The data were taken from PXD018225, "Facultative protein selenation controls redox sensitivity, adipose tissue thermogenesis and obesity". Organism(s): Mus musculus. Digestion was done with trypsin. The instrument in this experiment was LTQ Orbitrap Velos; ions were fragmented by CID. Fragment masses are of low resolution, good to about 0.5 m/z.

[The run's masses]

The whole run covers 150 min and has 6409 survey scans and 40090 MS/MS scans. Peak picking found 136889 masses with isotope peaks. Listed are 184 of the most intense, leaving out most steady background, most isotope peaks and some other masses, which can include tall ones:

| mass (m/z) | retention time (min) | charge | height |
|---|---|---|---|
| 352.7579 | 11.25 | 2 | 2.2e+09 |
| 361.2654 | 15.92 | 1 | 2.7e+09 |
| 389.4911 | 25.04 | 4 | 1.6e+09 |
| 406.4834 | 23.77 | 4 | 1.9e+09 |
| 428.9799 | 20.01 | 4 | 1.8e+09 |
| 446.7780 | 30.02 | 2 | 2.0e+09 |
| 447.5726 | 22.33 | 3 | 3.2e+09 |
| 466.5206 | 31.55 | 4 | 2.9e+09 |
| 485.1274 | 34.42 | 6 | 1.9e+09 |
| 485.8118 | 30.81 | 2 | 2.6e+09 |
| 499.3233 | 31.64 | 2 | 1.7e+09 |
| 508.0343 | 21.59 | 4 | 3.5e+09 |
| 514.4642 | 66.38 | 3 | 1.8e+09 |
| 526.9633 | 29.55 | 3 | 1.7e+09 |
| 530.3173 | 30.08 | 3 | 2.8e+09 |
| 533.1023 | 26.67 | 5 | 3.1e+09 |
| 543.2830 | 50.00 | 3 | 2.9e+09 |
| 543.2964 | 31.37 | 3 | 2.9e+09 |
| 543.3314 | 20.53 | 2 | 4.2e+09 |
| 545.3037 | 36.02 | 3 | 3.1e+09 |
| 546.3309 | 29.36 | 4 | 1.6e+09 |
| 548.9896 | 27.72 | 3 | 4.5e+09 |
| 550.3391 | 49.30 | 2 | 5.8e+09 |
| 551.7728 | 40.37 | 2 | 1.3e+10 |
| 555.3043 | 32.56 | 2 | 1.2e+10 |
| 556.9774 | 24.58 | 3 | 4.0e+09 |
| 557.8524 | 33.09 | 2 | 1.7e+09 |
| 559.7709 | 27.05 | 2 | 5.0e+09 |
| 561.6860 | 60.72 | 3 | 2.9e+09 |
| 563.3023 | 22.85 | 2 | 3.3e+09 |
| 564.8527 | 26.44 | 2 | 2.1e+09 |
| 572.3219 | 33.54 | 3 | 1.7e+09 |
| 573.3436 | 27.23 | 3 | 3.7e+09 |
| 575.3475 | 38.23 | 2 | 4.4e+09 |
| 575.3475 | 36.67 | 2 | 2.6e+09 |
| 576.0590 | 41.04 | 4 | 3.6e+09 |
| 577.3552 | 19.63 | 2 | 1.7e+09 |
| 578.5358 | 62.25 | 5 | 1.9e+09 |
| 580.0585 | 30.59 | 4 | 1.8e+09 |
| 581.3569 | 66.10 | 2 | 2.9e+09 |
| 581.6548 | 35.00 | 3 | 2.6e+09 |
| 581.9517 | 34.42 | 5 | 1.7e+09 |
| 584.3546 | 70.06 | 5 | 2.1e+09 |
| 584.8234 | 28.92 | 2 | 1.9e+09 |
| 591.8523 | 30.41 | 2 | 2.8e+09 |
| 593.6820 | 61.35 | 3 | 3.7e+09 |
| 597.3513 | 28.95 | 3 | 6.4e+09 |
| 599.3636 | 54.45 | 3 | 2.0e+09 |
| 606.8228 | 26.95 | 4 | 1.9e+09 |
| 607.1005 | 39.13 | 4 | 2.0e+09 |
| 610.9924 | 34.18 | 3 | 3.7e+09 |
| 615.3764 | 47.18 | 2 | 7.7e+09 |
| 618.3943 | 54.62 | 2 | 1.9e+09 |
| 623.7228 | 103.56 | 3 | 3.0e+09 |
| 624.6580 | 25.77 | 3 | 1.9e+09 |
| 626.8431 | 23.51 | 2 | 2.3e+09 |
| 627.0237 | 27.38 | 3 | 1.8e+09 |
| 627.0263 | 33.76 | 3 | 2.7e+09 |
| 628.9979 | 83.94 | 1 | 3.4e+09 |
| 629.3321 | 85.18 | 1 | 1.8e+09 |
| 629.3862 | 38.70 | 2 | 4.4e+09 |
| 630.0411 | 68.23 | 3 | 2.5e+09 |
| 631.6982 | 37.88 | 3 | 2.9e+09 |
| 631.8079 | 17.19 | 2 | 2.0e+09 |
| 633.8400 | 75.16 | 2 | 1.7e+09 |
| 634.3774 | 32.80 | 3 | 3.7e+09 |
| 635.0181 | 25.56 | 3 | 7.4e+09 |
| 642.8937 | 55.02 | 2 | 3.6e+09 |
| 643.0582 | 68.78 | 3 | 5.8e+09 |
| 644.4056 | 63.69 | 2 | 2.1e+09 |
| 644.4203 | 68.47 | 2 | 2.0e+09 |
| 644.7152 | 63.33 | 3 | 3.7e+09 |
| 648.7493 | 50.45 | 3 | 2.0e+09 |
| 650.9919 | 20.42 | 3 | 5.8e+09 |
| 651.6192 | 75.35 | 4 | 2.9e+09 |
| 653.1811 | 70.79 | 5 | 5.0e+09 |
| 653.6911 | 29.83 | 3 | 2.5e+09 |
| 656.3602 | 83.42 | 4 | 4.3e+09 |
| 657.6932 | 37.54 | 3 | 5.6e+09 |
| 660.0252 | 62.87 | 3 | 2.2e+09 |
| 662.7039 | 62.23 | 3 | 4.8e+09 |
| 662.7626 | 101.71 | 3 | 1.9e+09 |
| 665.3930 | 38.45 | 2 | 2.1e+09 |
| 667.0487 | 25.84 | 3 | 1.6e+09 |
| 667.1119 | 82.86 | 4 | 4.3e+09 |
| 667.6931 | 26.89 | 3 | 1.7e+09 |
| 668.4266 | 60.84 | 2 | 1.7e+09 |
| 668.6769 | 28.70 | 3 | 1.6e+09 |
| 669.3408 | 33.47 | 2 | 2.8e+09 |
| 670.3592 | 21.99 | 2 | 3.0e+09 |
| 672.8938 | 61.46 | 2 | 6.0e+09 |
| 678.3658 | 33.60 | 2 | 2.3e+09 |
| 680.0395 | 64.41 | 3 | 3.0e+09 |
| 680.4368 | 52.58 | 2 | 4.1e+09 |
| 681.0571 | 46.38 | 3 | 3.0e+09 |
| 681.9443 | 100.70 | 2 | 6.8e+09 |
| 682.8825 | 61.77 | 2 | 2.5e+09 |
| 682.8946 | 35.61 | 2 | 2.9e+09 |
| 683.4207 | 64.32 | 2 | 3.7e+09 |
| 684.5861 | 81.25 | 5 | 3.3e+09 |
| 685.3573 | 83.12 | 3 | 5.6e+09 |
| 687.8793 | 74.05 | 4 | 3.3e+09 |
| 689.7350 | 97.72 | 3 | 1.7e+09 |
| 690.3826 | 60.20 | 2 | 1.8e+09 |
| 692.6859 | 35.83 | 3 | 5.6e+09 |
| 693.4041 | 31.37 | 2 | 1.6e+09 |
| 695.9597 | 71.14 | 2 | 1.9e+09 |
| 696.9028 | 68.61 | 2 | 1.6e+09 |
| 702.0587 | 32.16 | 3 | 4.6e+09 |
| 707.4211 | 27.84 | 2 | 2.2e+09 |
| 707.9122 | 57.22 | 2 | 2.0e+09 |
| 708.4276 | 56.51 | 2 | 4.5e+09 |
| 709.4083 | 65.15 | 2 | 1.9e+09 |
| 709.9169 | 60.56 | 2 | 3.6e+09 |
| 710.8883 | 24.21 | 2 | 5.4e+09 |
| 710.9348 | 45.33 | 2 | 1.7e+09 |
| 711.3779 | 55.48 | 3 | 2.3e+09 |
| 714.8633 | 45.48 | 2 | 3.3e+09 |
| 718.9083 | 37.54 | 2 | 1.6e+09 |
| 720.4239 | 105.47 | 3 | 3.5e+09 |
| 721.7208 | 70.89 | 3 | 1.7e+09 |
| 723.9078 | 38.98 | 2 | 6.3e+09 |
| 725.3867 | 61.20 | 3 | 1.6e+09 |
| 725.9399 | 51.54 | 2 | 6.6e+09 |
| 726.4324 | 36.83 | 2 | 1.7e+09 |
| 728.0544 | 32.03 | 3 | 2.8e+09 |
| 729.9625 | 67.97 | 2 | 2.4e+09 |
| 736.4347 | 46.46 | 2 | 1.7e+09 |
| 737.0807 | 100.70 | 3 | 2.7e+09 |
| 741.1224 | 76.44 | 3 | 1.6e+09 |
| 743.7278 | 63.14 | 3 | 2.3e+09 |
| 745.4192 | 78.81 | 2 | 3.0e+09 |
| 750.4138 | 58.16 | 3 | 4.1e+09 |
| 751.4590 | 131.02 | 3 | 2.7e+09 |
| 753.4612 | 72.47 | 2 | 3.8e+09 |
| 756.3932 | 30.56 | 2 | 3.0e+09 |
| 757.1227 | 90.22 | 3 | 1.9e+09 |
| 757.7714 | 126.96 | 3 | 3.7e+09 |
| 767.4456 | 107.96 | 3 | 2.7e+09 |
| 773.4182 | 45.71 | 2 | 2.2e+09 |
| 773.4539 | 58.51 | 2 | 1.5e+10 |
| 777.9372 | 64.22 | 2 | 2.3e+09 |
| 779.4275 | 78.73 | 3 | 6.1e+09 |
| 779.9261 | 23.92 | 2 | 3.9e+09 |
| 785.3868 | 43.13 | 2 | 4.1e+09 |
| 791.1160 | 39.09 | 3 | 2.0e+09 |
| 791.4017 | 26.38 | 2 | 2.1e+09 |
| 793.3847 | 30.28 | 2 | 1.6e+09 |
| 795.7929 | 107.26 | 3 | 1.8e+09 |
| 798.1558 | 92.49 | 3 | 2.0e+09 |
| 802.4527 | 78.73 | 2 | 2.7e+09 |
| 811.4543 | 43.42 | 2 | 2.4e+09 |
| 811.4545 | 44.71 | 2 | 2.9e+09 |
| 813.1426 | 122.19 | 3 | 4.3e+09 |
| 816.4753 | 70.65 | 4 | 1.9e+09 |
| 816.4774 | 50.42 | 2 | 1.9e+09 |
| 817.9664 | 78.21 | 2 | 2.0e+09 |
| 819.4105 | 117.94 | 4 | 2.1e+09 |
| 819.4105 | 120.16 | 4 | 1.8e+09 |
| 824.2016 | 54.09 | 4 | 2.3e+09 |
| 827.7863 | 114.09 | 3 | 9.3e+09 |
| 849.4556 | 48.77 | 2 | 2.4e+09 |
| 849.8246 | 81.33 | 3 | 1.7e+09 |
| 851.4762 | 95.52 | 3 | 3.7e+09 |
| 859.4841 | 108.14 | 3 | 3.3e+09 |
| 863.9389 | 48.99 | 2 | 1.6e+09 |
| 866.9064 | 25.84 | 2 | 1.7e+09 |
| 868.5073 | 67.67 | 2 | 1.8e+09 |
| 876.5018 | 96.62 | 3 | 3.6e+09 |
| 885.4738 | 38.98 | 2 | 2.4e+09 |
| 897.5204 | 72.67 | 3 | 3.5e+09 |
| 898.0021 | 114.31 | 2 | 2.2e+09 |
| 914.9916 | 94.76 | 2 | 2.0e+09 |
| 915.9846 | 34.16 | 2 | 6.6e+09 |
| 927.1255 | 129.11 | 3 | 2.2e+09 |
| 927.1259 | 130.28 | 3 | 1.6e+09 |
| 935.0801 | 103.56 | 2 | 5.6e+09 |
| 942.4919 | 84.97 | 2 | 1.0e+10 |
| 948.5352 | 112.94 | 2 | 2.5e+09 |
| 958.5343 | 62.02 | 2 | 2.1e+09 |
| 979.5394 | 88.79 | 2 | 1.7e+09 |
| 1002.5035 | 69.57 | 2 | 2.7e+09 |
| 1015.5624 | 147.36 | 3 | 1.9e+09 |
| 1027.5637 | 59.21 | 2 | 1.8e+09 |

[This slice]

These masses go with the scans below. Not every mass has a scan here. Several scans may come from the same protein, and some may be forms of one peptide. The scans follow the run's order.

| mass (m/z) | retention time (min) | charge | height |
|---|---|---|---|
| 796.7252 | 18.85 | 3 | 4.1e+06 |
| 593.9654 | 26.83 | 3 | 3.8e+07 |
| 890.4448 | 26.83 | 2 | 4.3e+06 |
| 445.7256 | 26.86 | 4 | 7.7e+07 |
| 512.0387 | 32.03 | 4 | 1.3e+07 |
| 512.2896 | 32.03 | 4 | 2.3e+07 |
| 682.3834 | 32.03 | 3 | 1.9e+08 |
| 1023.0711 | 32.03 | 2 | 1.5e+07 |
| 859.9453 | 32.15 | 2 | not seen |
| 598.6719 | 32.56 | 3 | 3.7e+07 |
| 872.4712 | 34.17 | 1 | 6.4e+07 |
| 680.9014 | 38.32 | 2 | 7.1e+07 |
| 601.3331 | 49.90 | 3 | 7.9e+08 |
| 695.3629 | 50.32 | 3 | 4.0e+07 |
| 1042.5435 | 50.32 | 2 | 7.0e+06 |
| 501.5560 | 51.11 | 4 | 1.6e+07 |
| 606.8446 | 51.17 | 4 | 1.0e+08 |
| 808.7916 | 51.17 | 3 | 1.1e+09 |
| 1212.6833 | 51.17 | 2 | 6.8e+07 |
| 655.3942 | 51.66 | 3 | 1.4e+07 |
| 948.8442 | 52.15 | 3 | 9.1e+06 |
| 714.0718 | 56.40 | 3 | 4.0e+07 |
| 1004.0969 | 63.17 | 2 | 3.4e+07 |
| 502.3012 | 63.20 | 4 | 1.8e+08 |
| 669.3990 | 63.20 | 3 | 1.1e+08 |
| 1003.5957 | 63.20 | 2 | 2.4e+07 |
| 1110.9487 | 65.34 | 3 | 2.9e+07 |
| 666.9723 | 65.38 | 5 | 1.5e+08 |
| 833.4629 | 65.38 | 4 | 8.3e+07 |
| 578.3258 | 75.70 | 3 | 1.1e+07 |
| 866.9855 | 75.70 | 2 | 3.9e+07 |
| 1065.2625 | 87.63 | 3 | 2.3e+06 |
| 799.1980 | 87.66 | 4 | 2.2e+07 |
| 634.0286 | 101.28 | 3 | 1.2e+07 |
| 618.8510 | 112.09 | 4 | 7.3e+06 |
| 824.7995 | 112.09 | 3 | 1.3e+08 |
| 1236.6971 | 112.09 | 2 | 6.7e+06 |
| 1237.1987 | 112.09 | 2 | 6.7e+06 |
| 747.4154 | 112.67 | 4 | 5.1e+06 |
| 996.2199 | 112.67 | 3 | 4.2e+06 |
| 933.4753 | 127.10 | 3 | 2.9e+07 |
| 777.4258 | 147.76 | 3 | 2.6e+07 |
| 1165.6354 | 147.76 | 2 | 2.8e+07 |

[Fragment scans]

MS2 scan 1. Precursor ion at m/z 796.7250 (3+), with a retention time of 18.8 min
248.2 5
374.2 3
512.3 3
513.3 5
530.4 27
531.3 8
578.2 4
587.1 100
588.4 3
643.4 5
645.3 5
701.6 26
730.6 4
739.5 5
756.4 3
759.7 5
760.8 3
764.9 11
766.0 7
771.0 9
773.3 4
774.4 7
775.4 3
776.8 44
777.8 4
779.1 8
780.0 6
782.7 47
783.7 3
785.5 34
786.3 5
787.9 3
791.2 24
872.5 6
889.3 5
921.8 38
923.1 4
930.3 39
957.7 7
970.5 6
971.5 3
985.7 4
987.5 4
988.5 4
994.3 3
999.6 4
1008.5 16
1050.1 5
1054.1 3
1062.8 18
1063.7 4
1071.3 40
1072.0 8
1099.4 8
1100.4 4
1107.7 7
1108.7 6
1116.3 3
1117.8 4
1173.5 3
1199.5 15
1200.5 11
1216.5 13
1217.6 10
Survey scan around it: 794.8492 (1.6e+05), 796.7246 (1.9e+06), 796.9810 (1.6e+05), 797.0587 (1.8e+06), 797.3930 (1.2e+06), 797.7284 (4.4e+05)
Assignment: (tmt)-GDEGC(nem)GAC(nem)GGVQEELGRLR with an M+3 precursor
How sure: outside chance, 30%
Alternatives: (tmt)-DPNTETTEFSDFDLLDVLS with an M+1 precursor (outside chance, 10%)
The fragments do not clearly separate these candidates.
From: EMILIN-1 (Emilin1, Q99K41), if the peptide is right
Peak labels (best match):
a2 374.2
b3-H2O 513.3
b4 588.4
y14^2 785.5
y7 872.5
y9 1099.4
y9 13C 1100.4

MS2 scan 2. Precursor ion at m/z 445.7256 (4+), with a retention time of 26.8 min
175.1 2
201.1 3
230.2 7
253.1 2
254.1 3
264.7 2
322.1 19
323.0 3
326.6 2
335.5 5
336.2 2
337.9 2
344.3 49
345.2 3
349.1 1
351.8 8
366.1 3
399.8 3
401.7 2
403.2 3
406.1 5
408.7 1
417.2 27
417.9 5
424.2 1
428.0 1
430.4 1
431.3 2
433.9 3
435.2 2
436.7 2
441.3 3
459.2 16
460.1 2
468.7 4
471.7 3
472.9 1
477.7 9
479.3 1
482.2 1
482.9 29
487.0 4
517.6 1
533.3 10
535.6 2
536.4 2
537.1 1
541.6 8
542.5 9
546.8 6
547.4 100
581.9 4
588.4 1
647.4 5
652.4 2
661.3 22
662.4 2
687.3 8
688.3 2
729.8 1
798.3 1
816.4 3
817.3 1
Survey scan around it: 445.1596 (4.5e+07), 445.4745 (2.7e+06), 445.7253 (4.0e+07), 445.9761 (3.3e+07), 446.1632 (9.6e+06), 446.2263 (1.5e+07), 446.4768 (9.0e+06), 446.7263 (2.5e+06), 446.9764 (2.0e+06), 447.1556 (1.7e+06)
Assignment: (tmt)-DK(tmt)MMEC(nem)HFR
How sure: secure, 99%
Alternatives: -
From: Mitochondrial tRNA-specific 2-thiouridylase 1 (Trmu, Q9DAT5)
Peak labels:
y2 322.1
y4^2 344.3
b3^2 417.2
y3 459.2
y3 13C 460.1
b4^2 482.9
b5^2 547.4
b6^2 661.3
y4 687.3
y4 13C 688.3

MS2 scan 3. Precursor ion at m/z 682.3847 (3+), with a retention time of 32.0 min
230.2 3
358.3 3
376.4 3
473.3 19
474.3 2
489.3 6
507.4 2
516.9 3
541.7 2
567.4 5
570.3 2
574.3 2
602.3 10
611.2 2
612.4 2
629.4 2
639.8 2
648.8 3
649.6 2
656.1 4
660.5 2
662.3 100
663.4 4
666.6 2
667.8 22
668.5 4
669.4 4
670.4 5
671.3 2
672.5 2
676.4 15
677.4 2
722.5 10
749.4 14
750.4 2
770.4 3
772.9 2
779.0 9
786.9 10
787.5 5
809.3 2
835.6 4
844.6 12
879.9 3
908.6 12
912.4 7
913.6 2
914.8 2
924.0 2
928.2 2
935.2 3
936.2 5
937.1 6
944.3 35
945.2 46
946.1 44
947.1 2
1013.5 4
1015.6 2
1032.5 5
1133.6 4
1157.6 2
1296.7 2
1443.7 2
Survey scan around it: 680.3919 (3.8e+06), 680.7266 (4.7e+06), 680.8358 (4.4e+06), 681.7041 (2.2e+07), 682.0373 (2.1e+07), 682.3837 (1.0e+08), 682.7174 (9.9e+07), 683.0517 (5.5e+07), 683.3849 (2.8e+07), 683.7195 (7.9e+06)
Assignment: (tmt)-GAMIFYTSGTTGRPK(tmt)
How sure: secure, 99%
Alternatives: -
From: Malonate--CoA ligase ACSF3, mitochondrial (Acsf3, Q3URE1)
Peak labels:
y1 376.4
y2 473.3
y2 13C 474.3
b3 489.3
y8^2 516.9
y9^2 567.4
a4 574.3
b4 602.3
y3-NH3 612.4
y3 629.4
y10^2 648.8
p-H2O^3 676.4
y11^2 722.5
b5 749.4
b5 13C 750.4
y12^2 779.0
b13^2 786.9
y5 787.5
y13^2 844.6
y14^2 879.9
b6 912.4
b6 13C 913.6
b7 1013.5
y8 1032.5
y9 1133.6
b9 1157.6
y10 1296.7
y11 1443.7

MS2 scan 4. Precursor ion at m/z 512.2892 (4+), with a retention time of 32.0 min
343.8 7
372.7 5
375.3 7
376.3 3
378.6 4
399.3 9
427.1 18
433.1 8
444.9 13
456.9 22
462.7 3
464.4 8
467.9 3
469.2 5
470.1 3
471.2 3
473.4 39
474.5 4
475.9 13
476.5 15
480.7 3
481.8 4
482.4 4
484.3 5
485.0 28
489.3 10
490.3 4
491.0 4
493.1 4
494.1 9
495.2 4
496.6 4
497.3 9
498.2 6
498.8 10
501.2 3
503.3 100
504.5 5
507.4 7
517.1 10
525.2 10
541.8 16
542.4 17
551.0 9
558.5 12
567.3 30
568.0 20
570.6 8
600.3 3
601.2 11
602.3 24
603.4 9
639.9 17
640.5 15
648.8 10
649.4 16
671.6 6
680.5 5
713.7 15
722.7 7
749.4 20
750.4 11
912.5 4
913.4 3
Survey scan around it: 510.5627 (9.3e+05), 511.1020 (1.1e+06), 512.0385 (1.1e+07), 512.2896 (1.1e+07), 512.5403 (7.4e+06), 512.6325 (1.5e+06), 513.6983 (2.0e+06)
Assignment: (tmt)-GAMIFYTSGTTGRPK(tmt) with an M+1 precursor
How sure: secure, 99%
Alternatives: -
From: Malonate--CoA ligase ACSF3, mitochondrial (Acsf3, Q3URE1)
Peak labels:
y6^2 444.9
y2 473.4
y2 13C 474.5
b3 489.3
b3 13C 490.3
y8^2 517.1
b8^2 551.0
y9^2 567.3
b4 602.3
b4 13C 603.4
y10^2 648.8
y11^2 722.7
b5 749.4
b5 13C 750.4
b6 912.5
b6 13C 913.4

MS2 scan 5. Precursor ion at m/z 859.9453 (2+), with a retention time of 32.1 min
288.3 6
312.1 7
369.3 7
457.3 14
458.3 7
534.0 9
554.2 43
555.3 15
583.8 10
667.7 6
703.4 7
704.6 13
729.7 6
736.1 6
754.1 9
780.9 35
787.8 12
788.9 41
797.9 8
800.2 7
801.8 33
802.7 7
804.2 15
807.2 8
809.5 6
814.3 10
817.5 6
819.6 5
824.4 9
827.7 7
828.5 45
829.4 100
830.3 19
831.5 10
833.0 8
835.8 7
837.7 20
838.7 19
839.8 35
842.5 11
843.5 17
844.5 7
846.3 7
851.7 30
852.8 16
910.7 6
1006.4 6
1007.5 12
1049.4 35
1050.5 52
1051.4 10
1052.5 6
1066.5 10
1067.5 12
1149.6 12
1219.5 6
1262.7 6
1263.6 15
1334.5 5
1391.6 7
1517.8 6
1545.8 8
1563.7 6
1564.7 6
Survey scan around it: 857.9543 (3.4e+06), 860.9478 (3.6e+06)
Assignment: (ac)-AVVGNAVPC(nem)GARPGGAR
How sure: probable, 90%
Alternatives: -
From: Endoplasmic reticulum transmembrane helix translocase (Atp13a1, Q9EPE9)
Peak labels:
b3 312.1
b4 369.3
y5 457.3
y10^2 534.0
b6 554.2
b6 13C 555.3
y14^2 704.6
y15^2 754.1
a10 1007.5
y10 1066.5
y12-NH3 1219.5
b12 1262.7

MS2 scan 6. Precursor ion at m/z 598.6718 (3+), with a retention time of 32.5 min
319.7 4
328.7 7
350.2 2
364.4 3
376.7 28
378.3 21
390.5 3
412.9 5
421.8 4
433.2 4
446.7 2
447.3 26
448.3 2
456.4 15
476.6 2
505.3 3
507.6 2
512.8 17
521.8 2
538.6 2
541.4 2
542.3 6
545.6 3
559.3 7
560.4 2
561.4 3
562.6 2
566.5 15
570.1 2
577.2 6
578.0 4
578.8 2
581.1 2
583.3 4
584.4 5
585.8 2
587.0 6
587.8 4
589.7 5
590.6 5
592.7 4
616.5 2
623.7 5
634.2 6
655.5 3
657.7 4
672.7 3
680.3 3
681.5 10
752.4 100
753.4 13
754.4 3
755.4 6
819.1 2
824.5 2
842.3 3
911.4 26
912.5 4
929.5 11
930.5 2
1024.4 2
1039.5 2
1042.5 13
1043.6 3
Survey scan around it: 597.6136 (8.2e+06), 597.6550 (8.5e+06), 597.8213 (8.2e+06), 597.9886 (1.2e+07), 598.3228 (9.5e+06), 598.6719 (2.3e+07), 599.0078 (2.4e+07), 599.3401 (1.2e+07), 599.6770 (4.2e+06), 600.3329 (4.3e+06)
Assignment: (tmt)-EVTPVSSIPIETHR
How sure: secure, 99%
Alternatives: -
From: Endoplasmic reticulum transmembrane helix translocase (Atp13a1, Q9EPE9)
Peak labels:
y6^2 376.7
b5^2 378.3
y7^2 433.2
b7-H2O^2 456.4
b8-H2O^2 512.8
b8^2 521.8
y4 542.3
b3 559.3
b3 13C 560.4
y5 655.5
y6 752.4
y6 13C 753.4
b5 755.4
b6-H2O 824.5
b7-H2O 911.4
b7-H2O 13C 912.5
b7 929.5
b7 13C 930.5
y9 1039.5
b8 1042.5
b8 13C 1043.6

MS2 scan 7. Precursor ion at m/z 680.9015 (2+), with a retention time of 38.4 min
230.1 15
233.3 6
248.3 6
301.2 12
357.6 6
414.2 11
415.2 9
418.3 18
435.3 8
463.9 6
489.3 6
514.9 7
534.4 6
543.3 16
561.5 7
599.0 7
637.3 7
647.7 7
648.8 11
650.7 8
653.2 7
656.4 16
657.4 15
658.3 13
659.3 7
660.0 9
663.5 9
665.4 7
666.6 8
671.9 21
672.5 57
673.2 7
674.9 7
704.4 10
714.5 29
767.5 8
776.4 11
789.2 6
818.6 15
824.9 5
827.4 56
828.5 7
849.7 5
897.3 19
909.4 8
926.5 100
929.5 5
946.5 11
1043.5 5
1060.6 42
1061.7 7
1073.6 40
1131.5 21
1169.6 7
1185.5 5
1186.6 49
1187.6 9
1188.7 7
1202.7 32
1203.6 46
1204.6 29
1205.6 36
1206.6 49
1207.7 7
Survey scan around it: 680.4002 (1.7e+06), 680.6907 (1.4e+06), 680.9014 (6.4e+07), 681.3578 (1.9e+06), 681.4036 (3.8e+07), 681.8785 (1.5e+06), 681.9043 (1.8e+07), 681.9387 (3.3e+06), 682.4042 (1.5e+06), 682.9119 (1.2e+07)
Assignment: (tmt)-ANQNGLVFLR
How sure: secure, 99%
Alternatives: -
From: Stabilin-1 (Stab1, Q8R4Y4)
Peak labels:
b1 301.2
b2 415.2
y3-NH3 418.3
y3 435.3
y4 534.4
b3 543.3
p-H2O^2 671.9
y6 704.4
b5 714.5
y7 818.6
b6 827.4
b6 13C 828.5
b7-NH3 909.4
b7 926.5
y8-NH3 929.5
y8 946.5
y9-NH3 1043.5
y9 1060.6
y9 13C 1061.7
b8 1073.6
b9-NH3 1169.6
b9 1186.6
b9 13C 1187.6

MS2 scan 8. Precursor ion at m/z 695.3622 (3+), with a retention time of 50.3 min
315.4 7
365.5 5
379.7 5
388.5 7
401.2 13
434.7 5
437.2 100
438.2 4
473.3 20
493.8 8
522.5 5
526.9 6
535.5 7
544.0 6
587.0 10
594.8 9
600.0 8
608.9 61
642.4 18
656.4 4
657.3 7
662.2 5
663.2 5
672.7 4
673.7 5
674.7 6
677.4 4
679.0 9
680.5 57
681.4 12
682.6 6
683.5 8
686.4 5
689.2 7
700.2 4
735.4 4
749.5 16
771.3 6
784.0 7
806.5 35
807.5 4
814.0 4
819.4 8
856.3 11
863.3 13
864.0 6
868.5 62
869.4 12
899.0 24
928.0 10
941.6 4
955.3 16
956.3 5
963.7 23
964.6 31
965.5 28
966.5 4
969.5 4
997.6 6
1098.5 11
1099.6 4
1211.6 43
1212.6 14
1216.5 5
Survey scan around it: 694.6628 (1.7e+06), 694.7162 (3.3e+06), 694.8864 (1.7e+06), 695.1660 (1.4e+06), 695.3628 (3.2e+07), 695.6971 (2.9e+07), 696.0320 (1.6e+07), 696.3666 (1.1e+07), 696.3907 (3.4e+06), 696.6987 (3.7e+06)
Assignment: (tmt)-AGDREDITEPAIC(nem)ALR
How sure: secure, 99%
Alternatives: -
From: Catenin beta-1 (Ctnnb1, Q02248)
Peak labels:
b5^2 379.7
y7^2 434.7
b6^2 437.2
b3 473.3
b7^2 493.8
b9^2 608.9
b10^2 657.3
b12^2 749.5
y13^2 806.5
b6-NH3 856.3
b13^2 863.3
y7 868.5
y7 13C 869.4
b14^2 899.0
b15^2 955.3
b7-NH3 969.5
y8 997.6
y9 1098.5
y9 13C 1099.6
y10 1211.6
y10 13C 1212.6
b9 1216.5

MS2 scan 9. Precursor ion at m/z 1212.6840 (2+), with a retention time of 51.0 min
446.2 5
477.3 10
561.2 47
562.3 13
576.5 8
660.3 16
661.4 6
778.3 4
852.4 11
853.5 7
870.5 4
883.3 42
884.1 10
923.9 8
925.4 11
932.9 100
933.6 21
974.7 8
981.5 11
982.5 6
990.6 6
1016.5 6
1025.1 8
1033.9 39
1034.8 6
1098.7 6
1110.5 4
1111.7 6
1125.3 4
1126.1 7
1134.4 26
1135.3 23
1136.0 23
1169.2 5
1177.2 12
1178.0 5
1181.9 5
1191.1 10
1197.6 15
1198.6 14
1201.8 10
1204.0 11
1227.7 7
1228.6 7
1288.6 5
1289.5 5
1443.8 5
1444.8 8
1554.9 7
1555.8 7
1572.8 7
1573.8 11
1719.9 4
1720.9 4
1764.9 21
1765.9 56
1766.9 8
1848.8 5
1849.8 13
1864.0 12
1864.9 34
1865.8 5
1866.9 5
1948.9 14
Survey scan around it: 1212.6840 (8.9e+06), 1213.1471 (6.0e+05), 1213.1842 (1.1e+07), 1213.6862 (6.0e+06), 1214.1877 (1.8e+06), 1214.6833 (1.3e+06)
Assignment: (tmt)-ESDVPLK(tmt)SEEFEVTK(tmt)
How sure: secure, 99%
Alternatives: -
From: Myeloid-derived growth factor (Mydgf, Q9CPT4)
Peak labels:
b2 446.2
y2 477.3
b3 561.2
b3 13C 562.3
y3 576.5
b4 660.3
b4 13C 661.4
y5 or b6-H2O 852.4
b6 870.5
y11^2 883.3
y12^2 932.9
y6 981.5
y6 13C 982.5
y14^2 1033.9
y7 1110.5
y8 1197.6
y8 13C 1198.6
b7 1227.7
b9 1443.8
b10-NH3 1555.8
b10 1572.8
b11 1719.9
b11 13C 1720.9
y11 1764.9
b12 1848.8
y12 1864.0

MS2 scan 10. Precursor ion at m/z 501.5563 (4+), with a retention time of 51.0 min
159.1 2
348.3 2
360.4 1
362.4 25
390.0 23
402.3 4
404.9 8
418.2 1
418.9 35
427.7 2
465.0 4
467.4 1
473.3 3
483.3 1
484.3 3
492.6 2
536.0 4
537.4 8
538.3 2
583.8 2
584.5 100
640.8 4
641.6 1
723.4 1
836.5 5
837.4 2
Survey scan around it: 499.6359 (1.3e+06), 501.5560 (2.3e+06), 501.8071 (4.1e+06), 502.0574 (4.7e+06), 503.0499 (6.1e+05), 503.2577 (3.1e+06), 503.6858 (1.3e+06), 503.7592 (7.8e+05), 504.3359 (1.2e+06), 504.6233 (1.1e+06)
Assignment: (tmt)-LGHWLPAAPGRLEK(tmt)
How sure: probable, 90%
Alternatives: -
From: EMILIN-1 (Emilin1, Q99K41)
Peak labels:
Imm-W 159.1
b4^2 362.4
y9^3 390.0
b5^2 418.9
y6^2 465.0
y8^2 536.0
b3 537.4
b3 13C 538.3
y9^2 584.5
y10^2 640.8
b5 836.5
b5 13C 837.4

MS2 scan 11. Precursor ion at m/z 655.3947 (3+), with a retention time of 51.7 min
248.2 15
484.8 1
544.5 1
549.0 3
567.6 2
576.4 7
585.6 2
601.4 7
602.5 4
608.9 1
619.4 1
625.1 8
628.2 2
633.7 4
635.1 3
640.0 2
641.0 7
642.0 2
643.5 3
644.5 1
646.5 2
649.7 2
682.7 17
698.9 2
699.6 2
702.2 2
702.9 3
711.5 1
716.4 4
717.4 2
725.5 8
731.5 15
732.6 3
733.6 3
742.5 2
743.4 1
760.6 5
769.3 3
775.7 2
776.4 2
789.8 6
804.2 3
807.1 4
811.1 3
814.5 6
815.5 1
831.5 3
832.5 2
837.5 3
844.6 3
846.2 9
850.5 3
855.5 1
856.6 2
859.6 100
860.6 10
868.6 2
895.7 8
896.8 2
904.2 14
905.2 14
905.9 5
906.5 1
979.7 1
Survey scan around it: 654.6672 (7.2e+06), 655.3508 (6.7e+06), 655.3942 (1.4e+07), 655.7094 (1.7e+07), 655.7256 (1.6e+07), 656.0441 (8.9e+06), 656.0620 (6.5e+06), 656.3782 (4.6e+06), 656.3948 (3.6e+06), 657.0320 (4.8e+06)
Assignment: (tmt)-QGTFIK(tmt)DDTLLVR
How sure: probable, 90%
Alternatives: -
From: TNF receptor-associated factor 6 (Traf6, P70196)
Peak labels:
y5 601.4
b7^2 625.1
b8^2 682.7
y6 716.4
y6 13C 717.4
y12^2 804.2
y7 831.5
y7 13C 832.5
b11^2 846.2
b12^2 895.7

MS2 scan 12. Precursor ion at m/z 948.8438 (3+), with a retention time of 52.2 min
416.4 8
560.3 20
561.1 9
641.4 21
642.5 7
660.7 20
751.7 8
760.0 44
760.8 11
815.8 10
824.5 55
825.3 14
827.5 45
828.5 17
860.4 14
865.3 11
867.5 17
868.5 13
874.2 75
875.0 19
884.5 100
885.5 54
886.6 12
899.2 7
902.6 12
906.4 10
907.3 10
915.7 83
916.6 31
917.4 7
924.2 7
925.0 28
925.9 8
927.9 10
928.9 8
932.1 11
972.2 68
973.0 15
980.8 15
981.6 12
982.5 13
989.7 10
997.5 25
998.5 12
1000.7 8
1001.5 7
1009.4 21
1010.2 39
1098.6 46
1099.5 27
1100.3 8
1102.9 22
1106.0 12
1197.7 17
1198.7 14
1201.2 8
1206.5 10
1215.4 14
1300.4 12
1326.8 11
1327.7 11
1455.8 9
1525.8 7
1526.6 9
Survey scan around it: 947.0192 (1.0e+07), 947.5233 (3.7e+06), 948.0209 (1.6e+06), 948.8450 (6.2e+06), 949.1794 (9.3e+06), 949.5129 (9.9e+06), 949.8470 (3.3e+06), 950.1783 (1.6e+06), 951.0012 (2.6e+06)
Assignment: (tmt)-VIAQPEN(deam)HAEAQEVTIGPQSVAVAR
How sure: favoured, 75%
Alternatives: (tmt)-VIAQ(deam)PENHAEAQEVTIGPQSVAVAR (outside chance, 10%)
The doubt is over which residue is modified.
From: Nectin-2 (Nectin2, P32507)
Peak labels (best match):
y4 416.4
b8^2 560.3
b4 641.4
b4 13C 642.5
b12^2 760.0
b13^2 824.5
y8 827.5
y8 13C 828.5
b6 867.5
b14^2 874.2
y9 884.5
y9 13C 885.5
b15-H2O^2 915.7
b15^2 925.0
y18^2 932.1
b16-H2O^2 972.2
b7 982.5
y19^2 989.7
y10 997.5
y10 13C 998.5
b17-H2O^2 1000.7
b17^2 1009.4
y11 1098.6
y11 13C 1099.5
y21^2 1102.9
y12 1197.7
y12 13C 1198.7
b21^2 1215.4
b23^2 1300.4
y13 or b24-H2O^2 1326.8
y15 1525.8

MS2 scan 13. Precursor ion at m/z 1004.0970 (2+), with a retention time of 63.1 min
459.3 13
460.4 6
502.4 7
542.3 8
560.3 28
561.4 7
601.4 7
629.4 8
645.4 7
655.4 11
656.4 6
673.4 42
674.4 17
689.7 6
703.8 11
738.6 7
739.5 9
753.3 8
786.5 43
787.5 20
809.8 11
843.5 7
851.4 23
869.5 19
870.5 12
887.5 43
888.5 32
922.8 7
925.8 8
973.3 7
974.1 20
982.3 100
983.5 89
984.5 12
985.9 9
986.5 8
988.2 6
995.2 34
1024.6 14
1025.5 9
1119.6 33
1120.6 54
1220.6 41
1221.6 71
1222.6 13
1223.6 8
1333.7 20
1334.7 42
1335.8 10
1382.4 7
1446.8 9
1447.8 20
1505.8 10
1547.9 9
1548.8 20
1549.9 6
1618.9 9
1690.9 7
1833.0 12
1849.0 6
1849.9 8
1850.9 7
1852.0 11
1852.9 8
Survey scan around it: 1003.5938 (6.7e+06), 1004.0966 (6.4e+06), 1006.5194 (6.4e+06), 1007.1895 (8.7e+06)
Assignment: (tmt)-SAATLITHPFHVITLR with an M+1 precursor
How sure: secure, 99%
Alternatives: -
From: Mitochondrial carrier homolog 2 (Mtch2, Q791V5)
Peak labels:
b3 459.3
y4 502.4
b4-H2O 542.3
b4 560.3
b4 13C 561.4
y5 601.4
a5 645.4
b5-H2O 655.4
b5-H2O 13C 656.4
b5 673.4
b5 13C 674.4
y6 738.6
b6 786.5
b6 13C 787.5
b7-H2O 869.5
b7-H2O 13C 870.5
b7 887.5
b7 13C 888.5
b8 1024.6
b8 13C 1025.5
y9 1119.6
y10 1220.6
y11 1333.7
y12 1446.8
y13 1547.9
y14 1618.9
a14 1690.9

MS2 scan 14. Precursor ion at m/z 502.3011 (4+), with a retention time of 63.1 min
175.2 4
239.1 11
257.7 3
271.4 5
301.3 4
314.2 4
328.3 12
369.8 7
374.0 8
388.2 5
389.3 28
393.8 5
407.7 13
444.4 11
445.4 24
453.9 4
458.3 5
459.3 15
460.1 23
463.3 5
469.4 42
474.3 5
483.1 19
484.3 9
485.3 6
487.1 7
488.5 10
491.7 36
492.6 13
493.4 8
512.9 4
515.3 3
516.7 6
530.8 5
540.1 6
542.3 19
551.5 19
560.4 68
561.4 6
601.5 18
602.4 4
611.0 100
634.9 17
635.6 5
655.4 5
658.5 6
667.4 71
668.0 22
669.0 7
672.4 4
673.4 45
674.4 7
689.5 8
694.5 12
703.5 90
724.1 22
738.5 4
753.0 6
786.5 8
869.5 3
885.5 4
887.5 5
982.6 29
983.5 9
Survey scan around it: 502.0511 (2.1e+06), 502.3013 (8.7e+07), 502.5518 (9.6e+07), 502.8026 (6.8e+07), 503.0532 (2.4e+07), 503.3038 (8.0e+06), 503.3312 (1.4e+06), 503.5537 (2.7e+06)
Assignment: (tmt)-SAATLITHPFHVITLR
How sure: secure, 99%
Alternatives: -
From: Mitochondrial carrier homolog 2 (Mtch2, Q791V5)
Peak labels:
y1 175.2
y5^2 301.3
y8^3 or b5-H2O^2 328.3
y6^2 369.8
b2 388.2
y3 389.3
y10^3 407.7
b7^2 444.4
y11^3 445.4
b3 459.3
b11^3 469.4
y12^3 or y8-H2O^2 483.1
y8^2 491.7
b8^2 512.9
b4-H2O 542.3
y9-H2O^2 551.5
y9^2 or b4 560.4
y5 601.5
y5 13C 602.4
y10^2 611.0
b10^2 634.9
b5-H2O 655.4
y11^2 667.4
b5 673.4
b5 13C 674.4
b11-H2O^2 694.5
b11^2 703.5
y12^2 724.1
y6 738.5
b12^2 753.0
b6 786.5
b7-H2O 869.5
y7 885.5
b7 887.5
y8 982.6
y8 13C 983.5

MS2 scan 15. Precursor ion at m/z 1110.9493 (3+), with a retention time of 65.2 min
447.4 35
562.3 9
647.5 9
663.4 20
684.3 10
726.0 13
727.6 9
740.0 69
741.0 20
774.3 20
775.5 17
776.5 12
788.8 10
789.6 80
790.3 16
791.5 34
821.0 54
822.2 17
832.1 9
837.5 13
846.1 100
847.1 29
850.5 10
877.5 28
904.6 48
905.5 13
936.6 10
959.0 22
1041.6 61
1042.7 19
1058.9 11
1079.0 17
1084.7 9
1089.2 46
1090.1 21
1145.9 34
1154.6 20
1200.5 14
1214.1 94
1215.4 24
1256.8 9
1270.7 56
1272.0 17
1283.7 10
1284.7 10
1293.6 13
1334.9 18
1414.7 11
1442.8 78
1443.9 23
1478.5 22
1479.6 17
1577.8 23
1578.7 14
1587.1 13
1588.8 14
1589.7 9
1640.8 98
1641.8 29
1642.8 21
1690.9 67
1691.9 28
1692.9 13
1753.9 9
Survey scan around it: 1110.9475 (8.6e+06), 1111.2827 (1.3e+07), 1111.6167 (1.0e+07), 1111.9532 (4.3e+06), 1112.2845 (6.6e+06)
Assignment: (tmt)-HK(tmt)LVC(nem)EGQVLPEMEIHLQTDAK(tmt)
How sure: secure, 99%
Alternatives: -
From: Heat shock protein 75 kDa, mitochondrial (Trap1, Q9CQN1)
Peak labels:
y2 447.4
y3 562.3
b6^2 647.5
y4 663.4
b8^2 740.0
y5-NH3 774.3
b9^2 789.6
y5 791.5
y12^2 821.0
b3 837.5
b10^2 846.1
y13^2 877.5
y6 904.6
y6 13C 905.5
b4 936.6
b12^2 959.0
y7 1041.6
y7 13C 1042.7
b14^2 1089.2
b15^2 1145.9
y8 1154.6
b16^2 1214.1
b17^2 1270.7
y9 1283.7
y9 13C 1284.7
b6 1293.6
b18^2 1334.9
y10 1414.7
b20^2 1442.8
b21^2 1478.5
b9 1577.8
b9 13C 1578.7
y12 1640.8
y12 13C 1641.8
b10 1690.9
b10 13C 1691.9
y13 1753.9

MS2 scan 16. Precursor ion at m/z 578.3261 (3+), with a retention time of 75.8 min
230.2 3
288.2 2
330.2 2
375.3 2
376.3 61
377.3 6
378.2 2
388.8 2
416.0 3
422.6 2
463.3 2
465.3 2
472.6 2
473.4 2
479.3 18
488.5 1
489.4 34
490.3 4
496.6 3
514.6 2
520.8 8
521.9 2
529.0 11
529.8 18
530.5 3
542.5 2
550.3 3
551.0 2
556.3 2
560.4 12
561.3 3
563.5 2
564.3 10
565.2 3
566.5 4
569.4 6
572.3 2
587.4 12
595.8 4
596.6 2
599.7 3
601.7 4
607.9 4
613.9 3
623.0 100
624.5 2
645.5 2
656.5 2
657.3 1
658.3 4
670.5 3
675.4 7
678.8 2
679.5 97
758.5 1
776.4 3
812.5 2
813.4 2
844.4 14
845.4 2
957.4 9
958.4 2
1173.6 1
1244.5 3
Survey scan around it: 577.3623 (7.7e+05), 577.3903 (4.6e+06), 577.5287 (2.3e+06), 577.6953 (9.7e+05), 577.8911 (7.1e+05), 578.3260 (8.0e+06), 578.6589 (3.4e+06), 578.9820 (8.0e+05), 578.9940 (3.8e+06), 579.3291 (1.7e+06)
Assignment: (tmt)-C(nem)TVGEITDALK(tmt)
How sure: secure, 99%
Alternatives: -
From: Methylmalonyl-CoA mutase, mitochondrial (Mmut, P16332)
Peak labels:
y1 376.3
y1 13C 377.3
y5^2 388.8
b6^2 479.3
y2 489.4
y2 13C 490.3
b7-H2O^2 520.8
y3 560.4
y3 13C 561.3
p-H2O^3 572.3
b8^2 587.4
b9-H2O^2 613.9
b9^2 623.0
b3 658.3
b10-H2O^2 670.5
y4 675.4
b10^2 679.5
y5 776.4
b5 844.4
b5 13C 845.4
b6 957.4
b6 13C 958.4
b8 1173.6
b9 1244.5

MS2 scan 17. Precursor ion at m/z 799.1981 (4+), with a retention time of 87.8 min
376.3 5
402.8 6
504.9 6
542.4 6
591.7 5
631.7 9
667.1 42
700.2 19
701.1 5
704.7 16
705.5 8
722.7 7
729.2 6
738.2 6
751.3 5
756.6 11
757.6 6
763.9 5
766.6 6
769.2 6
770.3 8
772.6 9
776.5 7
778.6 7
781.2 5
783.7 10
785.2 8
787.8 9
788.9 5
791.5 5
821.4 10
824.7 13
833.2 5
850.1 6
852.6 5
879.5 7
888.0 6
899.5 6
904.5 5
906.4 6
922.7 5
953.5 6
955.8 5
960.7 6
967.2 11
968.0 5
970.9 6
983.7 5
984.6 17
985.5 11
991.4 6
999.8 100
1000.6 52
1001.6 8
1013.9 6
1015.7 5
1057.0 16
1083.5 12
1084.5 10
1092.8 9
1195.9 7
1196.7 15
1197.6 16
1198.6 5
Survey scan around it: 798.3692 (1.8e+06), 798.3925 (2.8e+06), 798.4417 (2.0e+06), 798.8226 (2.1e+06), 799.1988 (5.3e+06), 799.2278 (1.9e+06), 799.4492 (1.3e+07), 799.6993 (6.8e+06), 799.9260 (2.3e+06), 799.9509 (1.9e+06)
Assignment: (tmt)-LVC(nem)EGQVLPEMEIHLQTDAK(tmt)K(tmt)
How sure: secure, 99%
Alternatives: -
From: Heat shock protein 75 kDa, mitochondrial (Trap1, Q9CQN1)
Peak labels:
y1 376.3
y7^2 631.7
y13^3 667.1
y8^2 700.2
y14^3 704.7
y9^2 756.6
y10^2 821.4
b14^2 967.2
b6 984.6
b6 13C 985.5
y13^2 999.8
b7 1083.5
b7 13C 1084.5
b8 1196.7

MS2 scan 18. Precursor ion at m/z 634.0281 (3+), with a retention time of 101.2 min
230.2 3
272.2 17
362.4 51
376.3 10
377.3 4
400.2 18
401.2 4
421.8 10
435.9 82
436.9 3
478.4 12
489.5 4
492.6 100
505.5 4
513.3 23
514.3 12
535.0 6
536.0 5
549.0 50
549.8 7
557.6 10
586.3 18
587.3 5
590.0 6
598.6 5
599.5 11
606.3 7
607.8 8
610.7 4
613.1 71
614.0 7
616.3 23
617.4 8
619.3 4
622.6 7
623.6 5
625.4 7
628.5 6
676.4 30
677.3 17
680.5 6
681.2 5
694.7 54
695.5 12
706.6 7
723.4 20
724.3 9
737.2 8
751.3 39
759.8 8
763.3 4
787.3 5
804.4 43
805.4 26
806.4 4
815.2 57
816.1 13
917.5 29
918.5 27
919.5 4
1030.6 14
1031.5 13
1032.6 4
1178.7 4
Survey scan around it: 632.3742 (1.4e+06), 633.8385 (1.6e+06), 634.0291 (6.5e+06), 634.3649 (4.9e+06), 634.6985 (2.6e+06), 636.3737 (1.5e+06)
Assignment: (tmt)-NLEHFLLQYLQPR
How sure: secure, 99%
Alternatives: -
From: Mitochondrial tRNA-specific 2-thiouridylase 1 (Trmu, Q9DAT5)
Peak labels:
y2 272.2
b4^2 362.4
y3 400.2
y3 13C 401.2
b5^2 435.9
b6^2 492.6
y4 513.3
b7^2 549.0
b3 586.3
b3 13C 587.3
b8^2 613.1
y5 676.4
y5 13C 677.3
b9^2 694.7
b4 723.4
b4 13C 724.3
b10^2 751.3
y6 804.4
y6 13C 805.4
b11^2 815.2
y7 917.5
y8 1030.6

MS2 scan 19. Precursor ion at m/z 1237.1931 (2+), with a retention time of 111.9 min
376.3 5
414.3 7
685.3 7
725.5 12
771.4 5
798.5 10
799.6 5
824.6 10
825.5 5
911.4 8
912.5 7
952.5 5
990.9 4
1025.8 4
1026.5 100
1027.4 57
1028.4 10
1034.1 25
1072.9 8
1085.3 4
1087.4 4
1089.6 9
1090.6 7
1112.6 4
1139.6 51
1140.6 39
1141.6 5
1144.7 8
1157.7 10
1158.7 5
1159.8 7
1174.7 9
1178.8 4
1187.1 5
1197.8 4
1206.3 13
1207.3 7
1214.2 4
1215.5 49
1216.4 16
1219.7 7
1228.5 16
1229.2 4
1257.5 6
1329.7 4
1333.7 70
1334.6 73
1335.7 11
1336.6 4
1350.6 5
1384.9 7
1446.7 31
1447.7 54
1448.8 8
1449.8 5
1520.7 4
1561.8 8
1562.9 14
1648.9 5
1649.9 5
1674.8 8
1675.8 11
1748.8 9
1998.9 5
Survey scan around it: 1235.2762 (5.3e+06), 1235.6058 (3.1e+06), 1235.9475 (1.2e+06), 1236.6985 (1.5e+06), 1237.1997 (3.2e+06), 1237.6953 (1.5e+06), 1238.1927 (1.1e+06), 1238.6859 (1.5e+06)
Assignment: (tmt)-VC(nem)QILDIPFHQVSYVK(tmt) with an M+1 precursor
How sure: favoured, 70%
Alternatives: (tmt)-VC(nem)QILDIPFHQ(deam)VSYVK(tmt) (outside chance, 20%); (tmt)-VC(nem)Q(deam)ILDIPFHQVSYVK(tmt) (outside chance, 10%)
Either deamidation, or the instrument picked a heavier isotope.
From: Mitochondrial tRNA-specific 2-thiouridylase 1 (Trmu, Q9DAT5)
Peak labels (best match):
y1 376.3
b3 685.3
y4 725.5
b4 798.5
b4 13C 799.6
y5 824.6
y5 13C 825.5
b5 911.4
y6 952.5
b6 1026.5
b6 13C 1027.4
y15^2 1072.9
y7 1089.6
y7 13C 1090.6
b7 1139.6
b7 13C 1140.6
p-NH3^2 1228.5
y9 1333.7
y9 13C 1334.6
y10 1446.7
b10 1520.7
y11 1561.8
b11 1648.9
b11 13C 1649.9
y12 1674.8

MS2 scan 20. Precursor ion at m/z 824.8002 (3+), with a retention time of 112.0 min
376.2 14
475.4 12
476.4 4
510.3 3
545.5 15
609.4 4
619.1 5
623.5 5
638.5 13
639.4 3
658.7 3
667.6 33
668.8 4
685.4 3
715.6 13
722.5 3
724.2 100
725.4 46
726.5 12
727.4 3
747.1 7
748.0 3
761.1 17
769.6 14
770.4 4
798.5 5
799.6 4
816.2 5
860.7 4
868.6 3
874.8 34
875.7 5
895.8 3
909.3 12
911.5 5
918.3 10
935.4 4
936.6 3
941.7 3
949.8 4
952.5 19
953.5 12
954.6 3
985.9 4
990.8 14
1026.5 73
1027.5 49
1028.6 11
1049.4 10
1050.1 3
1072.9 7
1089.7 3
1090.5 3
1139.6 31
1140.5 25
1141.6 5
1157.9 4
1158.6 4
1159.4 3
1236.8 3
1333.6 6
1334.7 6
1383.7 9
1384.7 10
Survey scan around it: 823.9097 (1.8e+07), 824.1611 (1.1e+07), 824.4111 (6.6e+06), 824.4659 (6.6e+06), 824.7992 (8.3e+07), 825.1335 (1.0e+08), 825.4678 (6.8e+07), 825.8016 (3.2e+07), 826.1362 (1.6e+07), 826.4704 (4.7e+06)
Assignment: (tmt)-VC(nem)QILDIPFHQVSYVK(tmt)
How sure: secure, 99%
Alternatives: -
From: Mitochondrial tRNA-specific 2-thiouridylase 1 (Trmu, Q9DAT5)
Peak labels:
y1 376.2
y2 475.4
y2 13C 476.4
y7^2 545.5
y3 638.5
y3 13C 639.4
y9^2 667.6
b3 685.4
y15^3 or y10-NH3^2 715.6
y10^2 724.2
y4 725.4
y4 13C 726.5
b10^2 761.1
b4 798.5
b12^2 874.8
b5 911.5
b13^2 918.3
y6 952.5
y6 13C 953.5
b14-H2O^2 or b14-NH3^2 990.8
b6 1026.5
b6 13C 1027.5
b15^2 1049.4
y7 1089.7
b7 1139.6
b7 13C 1140.5
y9 1333.6
y9 13C 1334.7
b9 1383.7
b9 13C 1384.7

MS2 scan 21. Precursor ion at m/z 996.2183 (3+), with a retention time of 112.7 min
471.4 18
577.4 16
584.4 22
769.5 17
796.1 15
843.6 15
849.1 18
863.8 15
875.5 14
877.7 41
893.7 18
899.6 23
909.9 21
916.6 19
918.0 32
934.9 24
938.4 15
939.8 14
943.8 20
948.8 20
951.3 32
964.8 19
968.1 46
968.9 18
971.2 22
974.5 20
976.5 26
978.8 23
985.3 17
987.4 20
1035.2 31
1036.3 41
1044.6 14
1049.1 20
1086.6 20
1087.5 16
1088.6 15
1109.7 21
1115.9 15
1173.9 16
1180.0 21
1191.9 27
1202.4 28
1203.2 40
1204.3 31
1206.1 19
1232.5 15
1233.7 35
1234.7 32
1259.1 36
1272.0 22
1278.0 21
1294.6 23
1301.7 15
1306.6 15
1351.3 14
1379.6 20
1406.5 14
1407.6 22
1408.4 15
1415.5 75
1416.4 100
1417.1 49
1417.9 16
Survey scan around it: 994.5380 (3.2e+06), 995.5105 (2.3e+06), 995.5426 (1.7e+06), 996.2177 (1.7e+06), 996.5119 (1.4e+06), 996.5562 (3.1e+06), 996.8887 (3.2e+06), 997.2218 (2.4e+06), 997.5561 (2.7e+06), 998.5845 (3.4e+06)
Assignment: (tmt)-GLALGQFAVFYK(tmt)GEEC(nem)LGSGK(tmt)
How sure: secure, 99%
Alternatives: -
From: Mitochondrial tRNA-specific 2-thiouridylase 1 (Trmu, Q9DAT5)
Peak labels:
b3 471.4
y4 577.4
b4 584.4
b6 769.5
y10^2 796.1
y11^2 or b12^2 877.7
b7 916.6
y12^2 951.3
b8 987.4
b15^2 1035.2
y14^2 1036.3
b9 1086.6
b9 13C 1087.5
y15^2 1109.7
y16^2 1173.9
y17^2 1202.4
b17^2 1206.1
y9 or b10 1233.7
y18^2 1259.1
b19^2 1278.0
y19^2 1294.6
b20^2 1306.6

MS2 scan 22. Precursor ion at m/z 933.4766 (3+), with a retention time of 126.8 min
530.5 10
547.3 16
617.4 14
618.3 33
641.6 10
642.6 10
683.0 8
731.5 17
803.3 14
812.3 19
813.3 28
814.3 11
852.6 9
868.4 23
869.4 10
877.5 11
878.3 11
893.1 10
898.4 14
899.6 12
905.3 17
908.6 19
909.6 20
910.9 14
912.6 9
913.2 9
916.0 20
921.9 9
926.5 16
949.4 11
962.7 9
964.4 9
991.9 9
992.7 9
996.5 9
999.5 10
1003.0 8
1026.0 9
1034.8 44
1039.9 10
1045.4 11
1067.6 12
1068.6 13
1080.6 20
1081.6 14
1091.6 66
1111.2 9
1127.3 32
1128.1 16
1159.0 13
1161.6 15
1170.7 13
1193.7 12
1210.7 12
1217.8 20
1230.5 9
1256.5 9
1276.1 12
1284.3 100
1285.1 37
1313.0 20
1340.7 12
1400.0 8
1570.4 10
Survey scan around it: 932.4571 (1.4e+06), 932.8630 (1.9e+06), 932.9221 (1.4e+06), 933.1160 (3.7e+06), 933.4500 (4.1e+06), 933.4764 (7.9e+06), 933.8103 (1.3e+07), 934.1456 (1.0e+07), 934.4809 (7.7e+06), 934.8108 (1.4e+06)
Assignment: (tmt)-QVC(nem)QLPGLFC(nem)YAQHIASIDGR
How sure: secure, 99%
Alternatives: -
From: Mitochondrial carrier homolog 2 (Mtch2, Q791V5)
Peak labels:
y5 547.3
y6 618.3
y7 731.5
y13^2 803.3
b4 813.3
b4 13C 814.3
y8 868.4
y8 13C 869.4
b12-H2O^2 893.1
b5 926.5
y9 996.5
b14^2 1034.8
y10 1067.6
b7 1080.6
b7 13C 1081.6
b8 1193.7
b18-H2O^2 1217.8
y11 1230.5
b19^2 1284.3
b9 1340.7

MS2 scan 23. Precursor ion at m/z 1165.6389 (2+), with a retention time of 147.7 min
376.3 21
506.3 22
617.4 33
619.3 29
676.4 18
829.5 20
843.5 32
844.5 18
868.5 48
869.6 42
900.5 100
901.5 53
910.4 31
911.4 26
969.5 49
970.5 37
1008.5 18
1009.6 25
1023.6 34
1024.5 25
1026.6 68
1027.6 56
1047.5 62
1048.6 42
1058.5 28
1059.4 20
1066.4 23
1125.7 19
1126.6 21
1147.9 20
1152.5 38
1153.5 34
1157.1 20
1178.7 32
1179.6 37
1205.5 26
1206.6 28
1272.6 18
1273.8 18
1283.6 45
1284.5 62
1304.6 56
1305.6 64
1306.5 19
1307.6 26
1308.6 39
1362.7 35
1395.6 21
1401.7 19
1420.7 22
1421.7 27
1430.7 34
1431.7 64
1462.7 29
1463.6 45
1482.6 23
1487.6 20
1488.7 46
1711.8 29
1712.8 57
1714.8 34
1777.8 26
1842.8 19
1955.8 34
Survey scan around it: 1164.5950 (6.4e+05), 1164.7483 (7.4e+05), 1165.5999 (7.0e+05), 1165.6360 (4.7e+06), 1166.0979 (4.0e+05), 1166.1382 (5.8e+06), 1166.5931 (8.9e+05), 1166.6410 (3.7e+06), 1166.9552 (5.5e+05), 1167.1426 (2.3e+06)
Assignment: (tmt)-EFIGSFLEMFGPEGALK(tmt)
How sure: secure, 99%
Alternatives: -
From: Choline-phosphate cytidylyltransferase A (Pcyt1a, P49586)
Peak labels:
y1 376.3
b2 506.3
y4 617.4
b3 619.3
b4 676.4
y6 843.5
y6 13C 844.5
y7 900.5
y7 13C 901.5
b6 910.4
b7 1023.6
b7 13C 1024.5
y8 1047.5
y8 13C 1048.6
b8 1152.5
b8 13C 1153.5
y9 1178.7
b9 1283.6
y10 1307.6
y11 1420.7
b10 1430.7
b11 1487.6
y14 1711.8

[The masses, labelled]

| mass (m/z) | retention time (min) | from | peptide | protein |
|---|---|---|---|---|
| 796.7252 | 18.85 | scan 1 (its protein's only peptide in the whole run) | (tmt)-GDEGC(nem)GAC(nem)GGVQEELGRLR with an M+3 precursor (only a guess) | Emilin1, if the peptide is right (rests on one peptide) |
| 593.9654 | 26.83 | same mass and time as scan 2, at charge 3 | (tmt)-DK(tmt)MMEC(nem)HFR | Trmu |
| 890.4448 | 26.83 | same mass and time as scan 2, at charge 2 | (tmt)-DK(tmt)MMEC(nem)HFR | Trmu |
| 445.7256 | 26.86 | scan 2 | (tmt)-DK(tmt)MMEC(nem)HFR | Trmu |
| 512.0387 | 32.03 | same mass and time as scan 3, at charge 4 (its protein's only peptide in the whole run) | (tmt)-GAMIFYTSGTTGRPK(tmt) | Acsf3 (rests on one peptide) |
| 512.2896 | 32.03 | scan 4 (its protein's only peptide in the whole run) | (tmt)-GAMIFYTSGTTGRPK(tmt) with an M+1 precursor | Acsf3 (rests on one peptide) |
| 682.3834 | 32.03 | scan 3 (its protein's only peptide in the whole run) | (tmt)-GAMIFYTSGTTGRPK(tmt) | Acsf3 (rests on one peptide) |
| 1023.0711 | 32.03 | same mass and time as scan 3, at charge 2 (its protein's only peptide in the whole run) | (tmt)-GAMIFYTSGTTGRPK(tmt) | Acsf3 (rests on one peptide) |
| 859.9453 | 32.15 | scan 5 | (ac)-AVVGNAVPC(nem)GARPGGAR | Atp13a1 |
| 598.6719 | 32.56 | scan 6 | (tmt)-EVTPVSSIPIETHR | Atp13a1 |
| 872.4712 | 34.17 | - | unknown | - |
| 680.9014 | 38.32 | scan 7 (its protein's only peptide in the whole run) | (tmt)-ANQNGLVFLR | Stab1 (rests on one peptide) |
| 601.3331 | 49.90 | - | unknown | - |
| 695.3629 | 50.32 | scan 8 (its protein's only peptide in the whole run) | (tmt)-AGDREDITEPAIC(nem)ALR | Ctnnb1 (rests on one peptide) |
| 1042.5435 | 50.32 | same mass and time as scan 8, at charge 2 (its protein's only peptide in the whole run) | (tmt)-AGDREDITEPAIC(nem)ALR | Ctnnb1 (rests on one peptide) |
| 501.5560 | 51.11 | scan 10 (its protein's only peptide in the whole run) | (tmt)-LGHWLPAAPGRLEK(tmt) | Emilin1 (rests on one peptide) |
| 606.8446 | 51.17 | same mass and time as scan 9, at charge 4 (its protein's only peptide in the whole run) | (tmt)-ESDVPLK(tmt)SEEFEVTK(tmt) | Mydgf (rests on one peptide) |
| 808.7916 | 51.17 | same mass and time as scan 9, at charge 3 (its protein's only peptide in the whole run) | (tmt)-ESDVPLK(tmt)SEEFEVTK(tmt) | Mydgf (rests on one peptide) |
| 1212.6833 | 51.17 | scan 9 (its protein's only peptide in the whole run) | (tmt)-ESDVPLK(tmt)SEEFEVTK(tmt) | Mydgf (rests on one peptide) |
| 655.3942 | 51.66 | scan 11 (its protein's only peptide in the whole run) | (tmt)-QGTFIK(tmt)DDTLLVR | Traf6 (rests on one peptide) |
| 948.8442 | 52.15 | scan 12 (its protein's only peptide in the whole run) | (tmt)-VIAQPEN(deam)HAEAQEVTIGPQSVAVAR (site uncertain) | Nectin2 (rests on one peptide) |
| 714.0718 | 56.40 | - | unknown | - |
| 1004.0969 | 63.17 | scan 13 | (tmt)-SAATLITHPFHVITLR with an M+1 precursor | Mtch2 |
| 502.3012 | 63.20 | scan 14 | (tmt)-SAATLITHPFHVITLR | Mtch2 |
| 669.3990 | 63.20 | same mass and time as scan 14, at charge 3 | (tmt)-SAATLITHPFHVITLR | Mtch2 |
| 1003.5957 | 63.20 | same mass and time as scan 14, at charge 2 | (tmt)-SAATLITHPFHVITLR | Mtch2 |
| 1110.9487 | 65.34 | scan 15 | (tmt)-HK(tmt)LVC(nem)EGQVLPEMEIHLQTDAK(tmt) | Trap1 |
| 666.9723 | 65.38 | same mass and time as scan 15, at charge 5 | (tmt)-HK(tmt)LVC(nem)EGQVLPEMEIHLQTDAK(tmt) | Trap1 |
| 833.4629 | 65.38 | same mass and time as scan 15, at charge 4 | (tmt)-HK(tmt)LVC(nem)EGQVLPEMEIHLQTDAK(tmt) | Trap1 |
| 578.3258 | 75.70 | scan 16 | (tmt)-C(nem)TVGEITDALK(tmt) | Mmut |
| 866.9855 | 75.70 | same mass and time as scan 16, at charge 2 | (tmt)-C(nem)TVGEITDALK(tmt) | Mmut |
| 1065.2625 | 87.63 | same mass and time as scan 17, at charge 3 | (tmt)-LVC(nem)EGQVLPEMEIHLQTDAK(tmt)K(tmt) | Trap1 |
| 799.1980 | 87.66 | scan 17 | (tmt)-LVC(nem)EGQVLPEMEIHLQTDAK(tmt)K(tmt) | Trap1 |
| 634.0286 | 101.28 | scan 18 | (tmt)-NLEHFLLQYLQPR | Trmu |
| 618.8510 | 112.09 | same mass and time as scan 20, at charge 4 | (tmt)-VC(nem)QILDIPFHQVSYVK(tmt) | Trmu |
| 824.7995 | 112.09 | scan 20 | (tmt)-VC(nem)QILDIPFHQVSYVK(tmt) | Trmu |
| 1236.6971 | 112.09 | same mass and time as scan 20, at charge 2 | (tmt)-VC(nem)QILDIPFHQVSYVK(tmt) | Trmu |
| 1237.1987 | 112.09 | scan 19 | (tmt)-VC(nem)QILDIPFHQVSYVK(tmt) with an M+1 precursor (uncertain) | Trmu |
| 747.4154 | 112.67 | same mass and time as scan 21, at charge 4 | (tmt)-GLALGQFAVFYK(tmt)GEEC(nem)LGSGK(tmt) | Trmu |
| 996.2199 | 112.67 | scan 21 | (tmt)-GLALGQFAVFYK(tmt)GEEC(nem)LGSGK(tmt) | Trmu |
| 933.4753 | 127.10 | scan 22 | (tmt)-QVC(nem)QLPGLFC(nem)YAQHIASIDGR | Mtch2 |
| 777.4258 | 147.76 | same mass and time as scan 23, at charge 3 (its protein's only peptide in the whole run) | (tmt)-EFIGSFLEMFGPEGALK(tmt) | Pcyt1a (rests on one peptide) |
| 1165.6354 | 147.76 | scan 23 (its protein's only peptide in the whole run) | (tmt)-EFIGSFLEMFGPEGALK(tmt) | Pcyt1a (rests on one peptide) |

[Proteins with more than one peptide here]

- Scans 2, 18, 19, 20 and 21: 4 peptides of Mitochondrial tRNA-specific 2-thiouridylase 1 (Trmu, Q9DAT5). These scans cover residues 60-75, 228-240, 324-332 and 362-382 of its 417 residues.
- Scans 5 and 6: 2 peptides of Endoplasmic reticulum transmembrane helix translocase (Atp13a1, Q9EPE9). These scans cover residues 2-18 and 553-566 of its 1200 residues.
- Scans 13, 14 and 22: 2 peptides of Mitochondrial carrier homolog 2 (Mtch2, Q791V5). These scans cover residues 47-67 and 132-147 of its 303 residues.
- Scans 15 and 17: 2 peptides of Heat shock protein 75 kDa, mitochondrial (Trap1, Q9CQN1). These scans cover residues 131-153 of its 706 residues.